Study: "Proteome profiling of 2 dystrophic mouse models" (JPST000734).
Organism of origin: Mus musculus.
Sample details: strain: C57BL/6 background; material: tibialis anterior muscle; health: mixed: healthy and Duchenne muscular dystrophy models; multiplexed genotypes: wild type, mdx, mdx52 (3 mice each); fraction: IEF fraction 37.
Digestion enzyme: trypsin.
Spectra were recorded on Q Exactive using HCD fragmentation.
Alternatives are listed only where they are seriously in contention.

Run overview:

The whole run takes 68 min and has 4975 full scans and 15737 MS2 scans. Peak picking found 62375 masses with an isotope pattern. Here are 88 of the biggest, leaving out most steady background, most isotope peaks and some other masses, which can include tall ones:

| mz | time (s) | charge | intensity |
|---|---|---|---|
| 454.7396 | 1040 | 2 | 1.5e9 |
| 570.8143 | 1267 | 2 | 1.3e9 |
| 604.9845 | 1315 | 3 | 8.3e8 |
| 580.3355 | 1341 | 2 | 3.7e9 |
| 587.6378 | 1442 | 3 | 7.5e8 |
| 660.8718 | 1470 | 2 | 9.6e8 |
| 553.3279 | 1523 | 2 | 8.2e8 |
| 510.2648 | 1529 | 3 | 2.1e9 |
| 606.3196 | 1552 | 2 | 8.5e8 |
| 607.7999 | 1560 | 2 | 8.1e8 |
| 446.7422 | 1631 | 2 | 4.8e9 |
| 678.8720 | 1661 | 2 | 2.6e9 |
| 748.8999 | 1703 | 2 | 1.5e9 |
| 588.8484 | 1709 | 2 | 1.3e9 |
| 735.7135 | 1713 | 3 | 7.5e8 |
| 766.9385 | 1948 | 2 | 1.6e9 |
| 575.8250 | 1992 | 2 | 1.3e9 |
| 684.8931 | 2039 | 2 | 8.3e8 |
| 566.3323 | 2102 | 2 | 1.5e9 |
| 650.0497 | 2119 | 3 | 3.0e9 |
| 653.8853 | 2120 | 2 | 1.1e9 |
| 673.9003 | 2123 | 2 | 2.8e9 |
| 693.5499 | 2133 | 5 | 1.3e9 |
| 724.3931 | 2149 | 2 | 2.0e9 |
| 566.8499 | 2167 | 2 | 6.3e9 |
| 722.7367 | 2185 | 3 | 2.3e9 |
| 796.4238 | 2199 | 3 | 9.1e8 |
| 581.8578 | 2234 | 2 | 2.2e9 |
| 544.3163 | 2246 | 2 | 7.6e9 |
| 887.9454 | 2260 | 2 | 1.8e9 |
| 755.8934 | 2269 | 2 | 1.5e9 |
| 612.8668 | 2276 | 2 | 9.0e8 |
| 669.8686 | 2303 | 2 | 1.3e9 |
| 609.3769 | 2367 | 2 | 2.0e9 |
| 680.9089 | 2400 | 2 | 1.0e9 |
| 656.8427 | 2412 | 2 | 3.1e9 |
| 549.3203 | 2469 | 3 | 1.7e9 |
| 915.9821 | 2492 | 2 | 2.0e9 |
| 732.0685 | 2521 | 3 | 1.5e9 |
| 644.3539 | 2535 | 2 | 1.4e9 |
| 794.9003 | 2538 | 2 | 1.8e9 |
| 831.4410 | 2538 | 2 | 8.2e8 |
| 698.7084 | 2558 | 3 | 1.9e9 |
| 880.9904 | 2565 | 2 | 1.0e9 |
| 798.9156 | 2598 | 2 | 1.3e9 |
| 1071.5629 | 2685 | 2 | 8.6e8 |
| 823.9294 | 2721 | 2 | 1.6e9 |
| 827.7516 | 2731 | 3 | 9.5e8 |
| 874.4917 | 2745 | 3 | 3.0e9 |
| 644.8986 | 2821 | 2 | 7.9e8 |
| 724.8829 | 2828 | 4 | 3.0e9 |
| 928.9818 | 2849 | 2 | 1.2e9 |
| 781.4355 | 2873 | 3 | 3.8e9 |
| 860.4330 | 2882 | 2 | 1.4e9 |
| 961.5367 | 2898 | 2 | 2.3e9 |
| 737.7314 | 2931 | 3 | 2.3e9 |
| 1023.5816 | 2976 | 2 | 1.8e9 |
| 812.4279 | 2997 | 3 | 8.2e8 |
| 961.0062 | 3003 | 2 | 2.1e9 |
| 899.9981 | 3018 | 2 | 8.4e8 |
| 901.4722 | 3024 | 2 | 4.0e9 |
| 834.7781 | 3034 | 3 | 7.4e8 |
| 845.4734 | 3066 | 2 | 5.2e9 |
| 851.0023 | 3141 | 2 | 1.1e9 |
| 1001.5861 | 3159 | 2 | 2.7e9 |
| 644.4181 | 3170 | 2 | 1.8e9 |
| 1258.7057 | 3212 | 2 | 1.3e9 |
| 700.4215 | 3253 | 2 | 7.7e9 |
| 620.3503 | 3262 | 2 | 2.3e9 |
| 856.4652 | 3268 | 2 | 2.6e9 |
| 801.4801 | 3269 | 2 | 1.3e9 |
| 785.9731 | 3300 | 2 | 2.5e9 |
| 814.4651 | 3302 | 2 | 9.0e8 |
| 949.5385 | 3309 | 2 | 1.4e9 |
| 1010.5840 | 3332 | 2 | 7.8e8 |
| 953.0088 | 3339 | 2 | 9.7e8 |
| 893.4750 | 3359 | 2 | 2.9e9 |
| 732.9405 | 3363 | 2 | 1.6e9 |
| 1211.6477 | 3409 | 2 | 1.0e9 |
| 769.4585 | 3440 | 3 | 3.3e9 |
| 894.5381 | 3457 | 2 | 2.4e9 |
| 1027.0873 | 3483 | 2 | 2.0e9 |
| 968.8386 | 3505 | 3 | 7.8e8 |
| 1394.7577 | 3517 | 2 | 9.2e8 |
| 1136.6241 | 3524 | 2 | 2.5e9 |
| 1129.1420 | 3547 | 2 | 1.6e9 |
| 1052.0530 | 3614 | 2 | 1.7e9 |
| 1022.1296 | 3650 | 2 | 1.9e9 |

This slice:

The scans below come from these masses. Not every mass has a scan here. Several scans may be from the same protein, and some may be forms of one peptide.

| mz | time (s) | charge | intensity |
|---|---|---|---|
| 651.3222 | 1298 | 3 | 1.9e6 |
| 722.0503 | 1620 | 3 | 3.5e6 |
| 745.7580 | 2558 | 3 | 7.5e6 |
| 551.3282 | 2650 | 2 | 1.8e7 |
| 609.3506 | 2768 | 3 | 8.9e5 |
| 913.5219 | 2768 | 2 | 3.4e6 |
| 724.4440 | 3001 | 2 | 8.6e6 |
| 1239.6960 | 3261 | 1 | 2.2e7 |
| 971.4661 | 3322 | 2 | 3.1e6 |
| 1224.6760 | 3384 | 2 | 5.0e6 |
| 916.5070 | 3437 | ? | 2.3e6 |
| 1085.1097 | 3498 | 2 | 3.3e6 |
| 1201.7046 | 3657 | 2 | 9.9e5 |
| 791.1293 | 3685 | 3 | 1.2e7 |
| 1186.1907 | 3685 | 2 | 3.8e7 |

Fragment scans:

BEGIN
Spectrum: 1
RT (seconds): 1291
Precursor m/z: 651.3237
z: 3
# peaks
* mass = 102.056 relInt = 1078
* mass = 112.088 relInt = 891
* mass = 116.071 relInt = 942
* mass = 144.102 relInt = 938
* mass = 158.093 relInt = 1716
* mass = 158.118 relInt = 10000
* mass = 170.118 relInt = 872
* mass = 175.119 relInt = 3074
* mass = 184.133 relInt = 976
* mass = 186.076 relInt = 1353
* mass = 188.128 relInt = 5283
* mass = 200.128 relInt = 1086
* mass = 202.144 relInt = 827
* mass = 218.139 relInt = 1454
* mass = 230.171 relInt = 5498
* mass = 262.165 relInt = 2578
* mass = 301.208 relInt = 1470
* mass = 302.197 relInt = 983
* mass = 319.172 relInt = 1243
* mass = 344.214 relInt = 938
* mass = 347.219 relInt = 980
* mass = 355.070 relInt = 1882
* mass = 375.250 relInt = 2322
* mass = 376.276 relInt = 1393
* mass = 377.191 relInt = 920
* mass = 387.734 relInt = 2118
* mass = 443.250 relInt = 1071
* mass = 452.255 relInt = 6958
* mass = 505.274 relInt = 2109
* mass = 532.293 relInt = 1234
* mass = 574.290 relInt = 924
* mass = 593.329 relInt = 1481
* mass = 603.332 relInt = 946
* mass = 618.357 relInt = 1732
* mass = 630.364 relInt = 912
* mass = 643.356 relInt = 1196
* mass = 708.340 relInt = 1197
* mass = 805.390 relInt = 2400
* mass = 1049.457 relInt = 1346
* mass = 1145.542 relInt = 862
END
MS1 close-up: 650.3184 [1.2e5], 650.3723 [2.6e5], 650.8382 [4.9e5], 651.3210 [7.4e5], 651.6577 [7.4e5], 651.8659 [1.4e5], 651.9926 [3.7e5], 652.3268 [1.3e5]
Assignments: 102.06: immonium E; 112.09: immonium R-17; 158.09: y1-17; 175.12: y1; 230.17: cleaved tag; 319.17: y3; 344.21: b1; 387.73: y7^2+; 443.25: y8-18^2+; 452.26: y8^2+; 505.27: y5; 532.29: b3; 574.29: y10^2+; 603.33: b4; 618.36: y6; 805.39: b6; 1049.46: b8
Peptide matches:
  [TMT6plex]-NTSASDEDERLSVGSR (0.99)
Source protein: Isoform 2 of Leucine-rich repeat flightless-interacting protein 1 (Lrrfip1, Q3UZ39-2) (or a close relative)

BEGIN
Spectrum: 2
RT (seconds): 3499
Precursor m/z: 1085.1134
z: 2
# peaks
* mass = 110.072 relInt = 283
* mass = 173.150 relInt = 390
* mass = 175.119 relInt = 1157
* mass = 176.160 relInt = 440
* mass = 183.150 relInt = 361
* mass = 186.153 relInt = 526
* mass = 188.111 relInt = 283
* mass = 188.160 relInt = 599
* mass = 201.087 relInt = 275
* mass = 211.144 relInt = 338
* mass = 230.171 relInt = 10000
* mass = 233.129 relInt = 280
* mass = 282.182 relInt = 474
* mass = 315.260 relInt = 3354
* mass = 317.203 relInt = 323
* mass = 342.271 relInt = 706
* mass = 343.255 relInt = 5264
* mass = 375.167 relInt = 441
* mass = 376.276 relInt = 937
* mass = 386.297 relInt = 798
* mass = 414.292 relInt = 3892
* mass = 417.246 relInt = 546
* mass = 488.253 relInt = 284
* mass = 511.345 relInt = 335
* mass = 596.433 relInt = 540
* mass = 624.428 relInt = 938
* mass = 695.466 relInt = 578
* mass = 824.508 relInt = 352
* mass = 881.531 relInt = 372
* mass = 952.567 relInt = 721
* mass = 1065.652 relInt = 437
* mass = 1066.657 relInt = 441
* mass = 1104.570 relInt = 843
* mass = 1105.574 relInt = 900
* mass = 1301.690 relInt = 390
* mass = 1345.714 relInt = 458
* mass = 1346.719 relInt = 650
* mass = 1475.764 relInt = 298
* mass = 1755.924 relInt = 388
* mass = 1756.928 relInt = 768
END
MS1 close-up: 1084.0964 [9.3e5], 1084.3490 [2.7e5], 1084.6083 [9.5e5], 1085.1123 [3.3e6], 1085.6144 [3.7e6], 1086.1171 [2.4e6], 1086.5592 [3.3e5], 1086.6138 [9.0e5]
Assignments: 175.12: y1; 183.15: int PL-28; 201.09: int AE; 211.14: int PL; 230.17: cleaved tag; 282.18: int APL; 315.26: a1; 343.26: b1; 375.17: int PYN; 386.30: a2; 414.29: b2; 417.25: y3; 488.25: int LPYN; 511.35: b3; 596.43: a4; 624.43: b4; 695.47: b5; 824.51: b6; 881.53: b7; 952.57: b8; 1065.65: b9; 1066.66: b9 isotope; 1104.57: y9; 1105.57: y9 isotope; 1345.71: y12; 1346.72: y12 isotope; 1755.92: y16; 1756.93: y16 isotope
Peptide matches:
  [TMT6plex]-IAPLAEGALPYNLAELQ[Deamidated]R (0.95)
Source protein: Electrogenic aspartate/glutamate antiporter SLC25A12, mitochondrial (Slc25a12, Q8BH59)

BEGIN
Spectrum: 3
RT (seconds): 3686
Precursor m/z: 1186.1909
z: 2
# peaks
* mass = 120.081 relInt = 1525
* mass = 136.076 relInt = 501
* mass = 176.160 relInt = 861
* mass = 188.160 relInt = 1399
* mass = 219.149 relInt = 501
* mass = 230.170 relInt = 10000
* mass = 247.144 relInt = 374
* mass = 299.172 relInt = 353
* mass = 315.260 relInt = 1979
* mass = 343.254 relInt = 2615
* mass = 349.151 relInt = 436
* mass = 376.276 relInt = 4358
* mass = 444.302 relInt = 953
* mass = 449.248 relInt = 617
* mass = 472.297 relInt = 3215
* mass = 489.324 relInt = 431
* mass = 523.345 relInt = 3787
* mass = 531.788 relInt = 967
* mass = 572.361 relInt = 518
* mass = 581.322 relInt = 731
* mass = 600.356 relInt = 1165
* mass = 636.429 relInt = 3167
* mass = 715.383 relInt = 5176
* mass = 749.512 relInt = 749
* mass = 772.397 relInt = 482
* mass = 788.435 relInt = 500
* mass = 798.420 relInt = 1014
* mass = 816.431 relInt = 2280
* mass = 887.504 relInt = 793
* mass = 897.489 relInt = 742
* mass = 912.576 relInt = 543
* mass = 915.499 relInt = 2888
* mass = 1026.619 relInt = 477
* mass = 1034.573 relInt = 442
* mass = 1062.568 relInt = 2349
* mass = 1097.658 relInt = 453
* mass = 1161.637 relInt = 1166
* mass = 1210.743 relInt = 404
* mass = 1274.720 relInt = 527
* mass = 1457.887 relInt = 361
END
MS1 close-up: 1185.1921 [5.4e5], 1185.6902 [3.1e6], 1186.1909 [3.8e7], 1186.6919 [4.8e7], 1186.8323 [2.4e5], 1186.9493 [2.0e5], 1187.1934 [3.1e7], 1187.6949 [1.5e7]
Assignments: 120.08: immonium F; 136.08: immonium Y; 219.15: int VF-28; 230.17: cleaved tag; 247.14: int VF; 299.17: int LAN; 315.26: a1; 343.25: b1; 349.15: int ANY; 376.28: y1; 444.30: a2; 472.30: b2; 523.35: y2; 572.36: a3; 600.36: b3; 636.43: y3; 715.38: b4; 749.51: y4; 788.44: a5; 798.42: b5-18; 816.43: b5; 887.50: a6; 897.49: b6-18; 912.58: y5; 915.50: b6; 1026.62: y6; 1034.57: a7; 1062.57: b7; 1097.66: y7; 1161.64: b8; 1210.74: y8; 1274.72: b9
Peptide matches:
  [TMT6plex]-LEQDTVFVLANYILFK[TMT6plex] (0.99)
Source protein: Alpha-1-antitrypsin 1-5 (Serpina1e, Q00898)

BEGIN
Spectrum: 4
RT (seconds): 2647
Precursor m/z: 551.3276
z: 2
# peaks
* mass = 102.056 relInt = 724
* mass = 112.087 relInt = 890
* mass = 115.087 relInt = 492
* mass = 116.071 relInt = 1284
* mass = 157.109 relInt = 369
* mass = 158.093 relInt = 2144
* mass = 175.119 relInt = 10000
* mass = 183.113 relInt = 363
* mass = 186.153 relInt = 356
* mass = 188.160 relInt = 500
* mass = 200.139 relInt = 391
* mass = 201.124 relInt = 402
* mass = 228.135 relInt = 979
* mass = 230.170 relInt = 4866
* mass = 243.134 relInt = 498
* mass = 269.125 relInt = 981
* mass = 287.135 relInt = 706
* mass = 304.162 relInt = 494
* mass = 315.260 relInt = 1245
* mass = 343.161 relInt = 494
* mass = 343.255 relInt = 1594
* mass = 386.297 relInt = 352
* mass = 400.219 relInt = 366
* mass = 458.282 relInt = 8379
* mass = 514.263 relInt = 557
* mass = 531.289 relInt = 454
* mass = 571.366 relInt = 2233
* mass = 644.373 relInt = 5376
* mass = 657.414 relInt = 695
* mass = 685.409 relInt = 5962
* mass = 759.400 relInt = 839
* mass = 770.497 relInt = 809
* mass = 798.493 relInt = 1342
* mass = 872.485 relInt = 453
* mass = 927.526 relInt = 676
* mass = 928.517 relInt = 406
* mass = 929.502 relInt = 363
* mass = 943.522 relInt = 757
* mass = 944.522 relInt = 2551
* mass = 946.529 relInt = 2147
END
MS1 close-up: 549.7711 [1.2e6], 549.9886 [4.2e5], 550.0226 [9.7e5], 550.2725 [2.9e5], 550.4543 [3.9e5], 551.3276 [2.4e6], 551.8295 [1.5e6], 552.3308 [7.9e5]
Assignments: 102.06: immonium E; 112.09: immonium R-17; 157.11: y1-18; 158.09: y1-17; 175.12: y1; 200.14: int IN-28; 228.14: int IN; 230.17: cleaved tag; 243.13: int LE; 287.14: y2-17; 304.16: y2; 315.26: a1; 343.16: int DIN; 343.26: b1; 400.22: y3-17; 458.28: b2; 514.26: y4-17; 531.29: y4; 571.37: b3; 644.37: y5; 657.41: a4; 685.41: b4; 759.40: y6; 770.50: a5; 798.49: b5
Peptide matches:
  [TMT6plex]-LDINLER (0.99)
Source protein: Coiled-coil domain-containing protein 90B, mitochondrial (Ccdc90b, Q8C3X2)

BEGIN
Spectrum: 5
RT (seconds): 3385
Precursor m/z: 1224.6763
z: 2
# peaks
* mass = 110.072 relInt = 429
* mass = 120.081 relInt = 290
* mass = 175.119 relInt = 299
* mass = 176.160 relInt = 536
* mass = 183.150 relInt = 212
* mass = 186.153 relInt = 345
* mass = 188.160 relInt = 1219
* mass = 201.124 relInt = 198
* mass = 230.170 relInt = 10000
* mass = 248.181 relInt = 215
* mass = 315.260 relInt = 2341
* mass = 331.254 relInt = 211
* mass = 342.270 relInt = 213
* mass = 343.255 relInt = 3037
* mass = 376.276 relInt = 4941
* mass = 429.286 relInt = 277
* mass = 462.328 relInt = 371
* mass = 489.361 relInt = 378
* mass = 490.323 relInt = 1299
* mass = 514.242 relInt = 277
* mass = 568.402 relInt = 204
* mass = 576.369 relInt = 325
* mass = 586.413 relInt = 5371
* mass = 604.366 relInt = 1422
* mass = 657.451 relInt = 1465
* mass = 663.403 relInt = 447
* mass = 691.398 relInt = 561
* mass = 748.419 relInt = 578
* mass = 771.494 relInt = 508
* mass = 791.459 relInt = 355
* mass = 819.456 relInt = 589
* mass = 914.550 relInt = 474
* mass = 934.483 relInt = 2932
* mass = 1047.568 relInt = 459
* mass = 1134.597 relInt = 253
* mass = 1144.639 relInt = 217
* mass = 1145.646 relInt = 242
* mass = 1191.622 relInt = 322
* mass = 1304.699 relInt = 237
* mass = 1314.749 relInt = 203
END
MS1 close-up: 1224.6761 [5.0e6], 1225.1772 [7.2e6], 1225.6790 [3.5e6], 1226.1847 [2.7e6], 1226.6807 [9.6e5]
Assignments: 120.08: immonium F; 201.12: int LS; 230.17: cleaved tag; 315.26: a1; 343.26: b1; 376.28: y1; 462.33: a2; 489.36: y2; 490.32: b2; 568.40: y3-18; 576.37: a3; 586.41: y3; 604.37: b3; 657.45: y4; 663.40: a4; 691.40: b4; 748.42: b5; 771.49: y5; 791.46: a6; 819.46: b6; 914.55: y6; 934.48: b7; 1047.57: b8; 1134.60: b9; 1144.64: y8; 1145.65: y8 isotope; 1191.62: b10; 1304.70: b11; 1314.75: y10
Peptide matches:
  [TMT6plex]-IFNSGADLSGITEE[Methyl]NAPLK[TMT6plex] (0.90)
Source protein: Alpha-1-antitrypsin 1-5 (Serpina1e, Q00898)

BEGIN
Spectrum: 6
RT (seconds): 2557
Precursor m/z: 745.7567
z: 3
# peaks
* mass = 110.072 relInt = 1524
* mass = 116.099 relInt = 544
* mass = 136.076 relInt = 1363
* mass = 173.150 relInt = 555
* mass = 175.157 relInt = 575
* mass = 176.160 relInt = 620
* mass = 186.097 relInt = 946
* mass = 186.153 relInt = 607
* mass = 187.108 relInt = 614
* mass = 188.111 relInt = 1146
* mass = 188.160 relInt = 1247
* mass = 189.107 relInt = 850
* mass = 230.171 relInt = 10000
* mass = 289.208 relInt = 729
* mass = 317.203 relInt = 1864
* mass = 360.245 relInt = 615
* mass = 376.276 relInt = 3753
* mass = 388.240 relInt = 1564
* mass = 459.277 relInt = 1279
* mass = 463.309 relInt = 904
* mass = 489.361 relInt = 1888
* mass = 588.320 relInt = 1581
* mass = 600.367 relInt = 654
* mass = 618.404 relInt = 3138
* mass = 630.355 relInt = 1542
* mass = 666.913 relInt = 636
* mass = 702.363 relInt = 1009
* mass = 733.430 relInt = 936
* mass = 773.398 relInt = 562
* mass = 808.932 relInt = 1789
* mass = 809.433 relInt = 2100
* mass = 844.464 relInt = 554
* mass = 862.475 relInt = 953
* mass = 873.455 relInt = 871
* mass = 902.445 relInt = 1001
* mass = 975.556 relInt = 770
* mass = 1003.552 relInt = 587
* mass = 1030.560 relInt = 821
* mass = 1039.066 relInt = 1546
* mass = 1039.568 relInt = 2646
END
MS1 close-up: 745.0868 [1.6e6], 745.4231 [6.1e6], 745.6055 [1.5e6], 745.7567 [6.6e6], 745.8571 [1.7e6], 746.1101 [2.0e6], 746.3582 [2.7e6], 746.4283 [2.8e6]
Assignments: 230.17: cleaved tag; 289.21: a1; 317.20: b1; 360.25: a2; 376.28: y1; 388.24: b2; 459.28: b3; 489.36: y2; 588.32: b4; 618.40: y3; 630.36: b8^2+; 666.91: y7^2+; 702.36: b5; 733.43: y4; 773.40: b6; 808.93: b11^2+; 809.43: b11^2+ isotope; 844.46: y5-18; 862.48: y5; 873.46: b12^2+; 902.45: b7; 975.56: y6
Peptide matches:
  [TMT6plex]-SAAENAEK[TMT6plex]IEDELK[TMT6plex] picked at isotope +1 (0.99)
Source protein: Isoform 2 of Leucine-rich repeat flightless-interacting protein 1 (Lrrfip1, Q3UZ39-2) (or a close relative)

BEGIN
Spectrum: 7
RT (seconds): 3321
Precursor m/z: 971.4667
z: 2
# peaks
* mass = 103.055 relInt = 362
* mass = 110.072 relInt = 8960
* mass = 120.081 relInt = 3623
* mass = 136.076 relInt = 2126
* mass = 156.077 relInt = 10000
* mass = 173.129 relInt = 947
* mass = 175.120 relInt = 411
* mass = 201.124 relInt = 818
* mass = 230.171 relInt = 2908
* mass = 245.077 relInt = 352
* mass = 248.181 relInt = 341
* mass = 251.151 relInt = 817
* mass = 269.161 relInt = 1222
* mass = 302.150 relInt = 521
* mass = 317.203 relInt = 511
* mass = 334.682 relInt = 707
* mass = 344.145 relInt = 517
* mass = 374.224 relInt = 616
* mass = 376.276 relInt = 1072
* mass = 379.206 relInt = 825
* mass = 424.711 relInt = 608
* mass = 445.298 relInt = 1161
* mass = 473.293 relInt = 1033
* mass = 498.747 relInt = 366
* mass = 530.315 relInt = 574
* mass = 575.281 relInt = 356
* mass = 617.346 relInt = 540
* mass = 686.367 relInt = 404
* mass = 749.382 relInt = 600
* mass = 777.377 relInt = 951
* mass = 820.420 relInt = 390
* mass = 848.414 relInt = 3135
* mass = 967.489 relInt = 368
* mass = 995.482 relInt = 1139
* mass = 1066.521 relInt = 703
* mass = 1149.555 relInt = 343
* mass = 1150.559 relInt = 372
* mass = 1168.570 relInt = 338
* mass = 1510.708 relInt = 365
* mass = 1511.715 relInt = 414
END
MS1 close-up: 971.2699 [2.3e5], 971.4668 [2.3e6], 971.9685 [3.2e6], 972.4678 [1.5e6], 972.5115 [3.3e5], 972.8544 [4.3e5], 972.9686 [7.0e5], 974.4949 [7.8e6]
Assignments: 110.07: immonium H; 120.08: immonium F; 136.08: immonium Y; 156.08: y1; 173.13: int TV-28; 201.12: int TV; 230.17: cleaved tag; 245.08: int ED; 251.15: y2-18; 269.16: y2; 317.20: b1; 344.15: int VED; 374.22: b2; 445.30: a3; 473.29: b3; 530.32: b4; 617.35: b5; 749.38: a6; 777.38: b6; 820.42: a7; 848.41: b7; 967.49: a8; 995.48: b8; 1066.52: b9; 1149.56: b10-18; 1150.56: b10-18 isotope; 1510.71: b13; 1511.72: b13 isotope
Peptide matches:
  [TMT6plex]-SGVGSC[Carbamidomethyl]AFATVEDYLH (0.99)
Source protein: Ran-binding protein 9 (Ranbp9, P69566)

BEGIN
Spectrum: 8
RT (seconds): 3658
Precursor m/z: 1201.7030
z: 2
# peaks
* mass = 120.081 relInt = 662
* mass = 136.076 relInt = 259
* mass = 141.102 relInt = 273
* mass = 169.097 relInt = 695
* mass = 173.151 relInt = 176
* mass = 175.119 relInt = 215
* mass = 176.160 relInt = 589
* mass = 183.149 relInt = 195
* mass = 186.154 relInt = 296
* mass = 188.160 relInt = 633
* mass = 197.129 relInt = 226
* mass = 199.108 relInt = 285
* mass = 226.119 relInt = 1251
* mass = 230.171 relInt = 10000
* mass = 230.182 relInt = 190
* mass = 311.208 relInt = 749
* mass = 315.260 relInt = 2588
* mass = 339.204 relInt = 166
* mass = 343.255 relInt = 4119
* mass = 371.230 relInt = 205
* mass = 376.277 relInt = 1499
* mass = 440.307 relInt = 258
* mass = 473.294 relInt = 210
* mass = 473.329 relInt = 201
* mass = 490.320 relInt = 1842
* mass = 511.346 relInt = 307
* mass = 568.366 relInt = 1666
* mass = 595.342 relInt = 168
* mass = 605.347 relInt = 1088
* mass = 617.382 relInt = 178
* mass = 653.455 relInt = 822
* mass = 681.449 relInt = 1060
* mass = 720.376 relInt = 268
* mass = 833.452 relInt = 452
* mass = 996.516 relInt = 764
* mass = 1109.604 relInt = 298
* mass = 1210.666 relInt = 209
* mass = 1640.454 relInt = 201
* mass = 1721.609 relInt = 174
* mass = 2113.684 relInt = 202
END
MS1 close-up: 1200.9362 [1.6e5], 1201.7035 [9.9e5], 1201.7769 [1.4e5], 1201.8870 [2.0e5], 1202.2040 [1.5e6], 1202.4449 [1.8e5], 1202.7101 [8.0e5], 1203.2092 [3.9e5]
Assignments: 136.08: immonium Y; 141.10: int PA-28; 169.10: int PA; 199.11: int PT; 226.12: int PAG; 230.17: cleaved tag; 315.26: a1; 339.20: int PAGL; 343.26: b1; 376.28: y1; 440.31: b2; 473.29: y2-17; 490.32: y2; 511.35: b3; 568.37: b4; 605.35: y3; 653.46: a5; 681.45: b5; 720.38: y4; 833.45: y5; 996.52: y6; 1109.60: y7; 1210.67: y8
Peptide matches:
  [TMT6plex]-LPAGLPTSLLTLYLDN[Deamidated]NK[TMT6plex] (0.99)
Source protein: Lumican (Lum, P51885)

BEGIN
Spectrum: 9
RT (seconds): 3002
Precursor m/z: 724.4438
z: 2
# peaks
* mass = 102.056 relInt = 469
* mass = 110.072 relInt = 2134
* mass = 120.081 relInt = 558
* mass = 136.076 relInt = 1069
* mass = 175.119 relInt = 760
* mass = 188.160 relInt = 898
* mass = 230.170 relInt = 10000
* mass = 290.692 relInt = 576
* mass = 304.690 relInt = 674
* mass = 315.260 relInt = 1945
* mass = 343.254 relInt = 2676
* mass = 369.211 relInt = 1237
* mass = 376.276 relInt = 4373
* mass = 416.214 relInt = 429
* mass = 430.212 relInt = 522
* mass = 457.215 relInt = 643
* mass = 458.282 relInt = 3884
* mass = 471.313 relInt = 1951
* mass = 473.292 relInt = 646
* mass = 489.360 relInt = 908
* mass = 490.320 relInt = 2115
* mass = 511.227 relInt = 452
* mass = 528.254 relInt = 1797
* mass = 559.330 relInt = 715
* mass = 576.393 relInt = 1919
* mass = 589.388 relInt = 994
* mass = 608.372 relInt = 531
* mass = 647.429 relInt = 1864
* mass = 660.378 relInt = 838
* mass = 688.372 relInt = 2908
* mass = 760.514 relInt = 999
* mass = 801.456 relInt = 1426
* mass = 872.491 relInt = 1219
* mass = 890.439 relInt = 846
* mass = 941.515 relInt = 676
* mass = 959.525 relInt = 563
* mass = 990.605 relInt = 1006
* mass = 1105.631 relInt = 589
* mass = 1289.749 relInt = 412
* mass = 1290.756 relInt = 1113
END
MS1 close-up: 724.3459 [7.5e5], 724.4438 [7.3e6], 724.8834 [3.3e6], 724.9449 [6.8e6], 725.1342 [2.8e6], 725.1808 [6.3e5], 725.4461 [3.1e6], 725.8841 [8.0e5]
Assignments: 102.06: immonium E; 230.17: cleaved tag; 315.26: a1; 343.25: b1; 376.28: y1; 458.28: b2; 489.36: y2; 559.33: b3; 576.39: y3; 647.43: y4; 660.38: a4; 688.37: b4; 760.51: y5; 801.46: b5; 872.49: b6; 941.52: b7-18; 959.53: b7; 990.61: y7; 1105.63: y8
Peptide matches:
  [TMT6plex]-IDTEIASLK[TMT6plex] (0.99)
Source protein: Coiled-coil domain-containing protein 90B, mitochondrial (Ccdc90b, Q8C3X2)

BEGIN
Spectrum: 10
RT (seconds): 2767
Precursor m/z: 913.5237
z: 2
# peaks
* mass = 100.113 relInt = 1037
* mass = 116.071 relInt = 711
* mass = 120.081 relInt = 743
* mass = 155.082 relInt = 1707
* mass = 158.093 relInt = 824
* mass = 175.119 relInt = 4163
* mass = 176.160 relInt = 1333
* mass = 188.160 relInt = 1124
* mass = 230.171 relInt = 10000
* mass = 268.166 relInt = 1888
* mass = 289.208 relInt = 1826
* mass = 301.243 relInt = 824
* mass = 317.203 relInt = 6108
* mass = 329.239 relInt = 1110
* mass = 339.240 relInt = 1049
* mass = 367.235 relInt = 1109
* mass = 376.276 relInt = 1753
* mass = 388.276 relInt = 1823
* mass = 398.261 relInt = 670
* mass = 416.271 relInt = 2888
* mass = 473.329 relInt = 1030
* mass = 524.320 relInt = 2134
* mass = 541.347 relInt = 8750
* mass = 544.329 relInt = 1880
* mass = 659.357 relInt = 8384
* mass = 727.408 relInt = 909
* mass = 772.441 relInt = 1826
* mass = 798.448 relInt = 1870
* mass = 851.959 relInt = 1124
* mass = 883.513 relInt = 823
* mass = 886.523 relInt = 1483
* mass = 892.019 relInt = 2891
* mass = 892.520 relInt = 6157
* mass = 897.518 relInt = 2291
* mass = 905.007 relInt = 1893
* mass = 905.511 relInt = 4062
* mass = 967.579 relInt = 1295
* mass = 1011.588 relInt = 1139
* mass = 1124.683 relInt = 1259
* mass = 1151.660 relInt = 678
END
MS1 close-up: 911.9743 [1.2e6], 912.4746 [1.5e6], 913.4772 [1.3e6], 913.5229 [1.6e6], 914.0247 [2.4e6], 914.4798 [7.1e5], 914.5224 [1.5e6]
Assignments: 155.08: int PG; 158.09: y1-17; 175.12: y1; 230.17: cleaved tag; 268.17: int PGL; 289.21: a1; 317.20: b1; 367.24: int PGLV; 388.28: a2; 398.26: b2-18; 416.27: b2; 524.32: y5-17; 541.35: y5; 544.33: b3; 659.36: b4; 727.41: y7; 772.44: b5; 798.45: y8; 897.52: y9
Peptide matches:
  [TMT6plex]-SVQDLRVAGEPGLVR picked at isotope +1 (0.90)
Source protein: Striated muscle-specific serine/threonine-protein kinase (Speg, Q62407)

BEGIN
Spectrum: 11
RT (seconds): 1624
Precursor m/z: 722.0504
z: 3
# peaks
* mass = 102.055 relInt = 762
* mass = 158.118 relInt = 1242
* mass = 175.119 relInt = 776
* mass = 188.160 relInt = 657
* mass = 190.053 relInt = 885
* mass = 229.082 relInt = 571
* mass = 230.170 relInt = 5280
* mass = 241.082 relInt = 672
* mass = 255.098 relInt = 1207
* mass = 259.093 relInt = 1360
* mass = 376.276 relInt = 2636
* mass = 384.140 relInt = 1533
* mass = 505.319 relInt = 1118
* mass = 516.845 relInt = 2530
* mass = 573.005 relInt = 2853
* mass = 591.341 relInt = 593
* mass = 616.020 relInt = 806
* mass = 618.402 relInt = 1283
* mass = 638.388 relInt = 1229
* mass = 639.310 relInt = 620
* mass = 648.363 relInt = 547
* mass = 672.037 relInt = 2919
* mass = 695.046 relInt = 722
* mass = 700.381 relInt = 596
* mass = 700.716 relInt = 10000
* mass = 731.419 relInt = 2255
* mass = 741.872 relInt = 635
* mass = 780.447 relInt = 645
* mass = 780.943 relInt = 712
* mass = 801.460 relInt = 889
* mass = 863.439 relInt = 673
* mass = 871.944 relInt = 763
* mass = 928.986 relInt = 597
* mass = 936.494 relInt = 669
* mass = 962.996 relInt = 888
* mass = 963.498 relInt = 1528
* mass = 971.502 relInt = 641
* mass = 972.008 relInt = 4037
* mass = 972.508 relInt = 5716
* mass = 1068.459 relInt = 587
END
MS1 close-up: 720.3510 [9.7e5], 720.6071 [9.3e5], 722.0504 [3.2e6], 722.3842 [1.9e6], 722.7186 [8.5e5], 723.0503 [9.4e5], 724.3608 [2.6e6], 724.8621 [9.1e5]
Assignments: 102.06: immonium E; 190.05: b1; 230.17: cleaved tag; 255.10: b2-64; 376.28: y1; 384.14: b3-64; 505.32: y2; 516.85: y5^2+; 573.01: y11^3+; 616.02: y12^3+; 618.40: y3; 638.39: y7^2+; 639.31: b5-64; 700.72: precursor-64^3+; 731.42: y9^2+; 1068.46: b9-64
Peptide matches:
  [Acetyl]-M[Oxidation]EEVRGENEGK[TMT6plex]LEK[TMT6plex] (0.99)
Source protein: Transcription elongation factor A protein-like 3 (Tceal3, Q8R0A5)

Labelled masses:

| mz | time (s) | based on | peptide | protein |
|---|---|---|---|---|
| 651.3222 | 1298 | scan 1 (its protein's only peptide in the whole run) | [TMT6plex]-NTSASDEDERLSVGSR | Lrrfip1 (or a close relative) (rests on one peptide) |
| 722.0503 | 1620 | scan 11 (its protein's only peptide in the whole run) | [Acetyl]-M[Oxidation]EEVRGENEGK[TMT6plex]LEK[TMT6plex] | Tceal3 (rests on one peptide) |
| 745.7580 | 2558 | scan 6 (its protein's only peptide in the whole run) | [TMT6plex]-SAAENAEK[TMT6plex]IEDELK[TMT6plex] picked at isotope +1 | Lrrfip1 (or a close relative) (rests on one peptide) |
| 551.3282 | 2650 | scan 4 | [TMT6plex]-LDINLER | Ccdc90b |
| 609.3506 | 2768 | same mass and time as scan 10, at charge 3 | [TMT6plex]-SVQDLRVAGEPGLVR picked at isotope +1 | Speg |
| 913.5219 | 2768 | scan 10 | [TMT6plex]-SVQDLRVAGEPGLVR picked at isotope +1 | Speg |
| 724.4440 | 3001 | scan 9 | [TMT6plex]-IDTEIASLK[TMT6plex] | Ccdc90b |
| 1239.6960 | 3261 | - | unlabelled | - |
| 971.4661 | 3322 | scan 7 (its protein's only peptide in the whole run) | [TMT6plex]-SGVGSC[Carbamidomethyl]AFATVEDYLH | Ranbp9 (rests on one peptide) |
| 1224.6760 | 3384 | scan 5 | [TMT6plex]-IFNSGADLSGITEE[Methyl]NAPLK[TMT6plex] | Serpina1e |
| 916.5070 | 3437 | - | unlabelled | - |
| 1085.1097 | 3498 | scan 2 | [TMT6plex]-IAPLAEGALPYNLAELQ[Deamidated]R | Slc25a12 |
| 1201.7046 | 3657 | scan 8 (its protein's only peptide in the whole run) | [TMT6plex]-LPAGLPTSLLTLYLDN[Deamidated]NK[TMT6plex] | Lum (rests on one peptide) |
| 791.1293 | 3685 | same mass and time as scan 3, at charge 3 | [TMT6plex]-LEQDTVFVLANYILFK[TMT6plex] | Serpina1e |
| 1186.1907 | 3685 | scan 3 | [TMT6plex]-LEQDTVFVLANYILFK[TMT6plex] | Serpina1e |

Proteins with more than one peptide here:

- Scans 1 and 6: 2 peptides of Isoform 2 of Leucine-rich repeat flightless-interacting protein 1 (Lrrfip1, Q3UZ39-2). These scans cover residues 86-101 and 570-583 of its 628 residues. Each could also come from a close relative.
- Scans 3 and 5: 2 peptides of Alpha-1-antitrypsin 1-5 (Serpina1e, Q00898). These scans cover residues 194-209 and 329-347 of its 413 residues.
- Scans 4 and 9: 2 peptides of Coiled-coil domain-containing protein 90B, mitochondrial (Ccdc90b, Q8C3X2). These scans cover residues 168-174 and 213-221 of its 256 residues.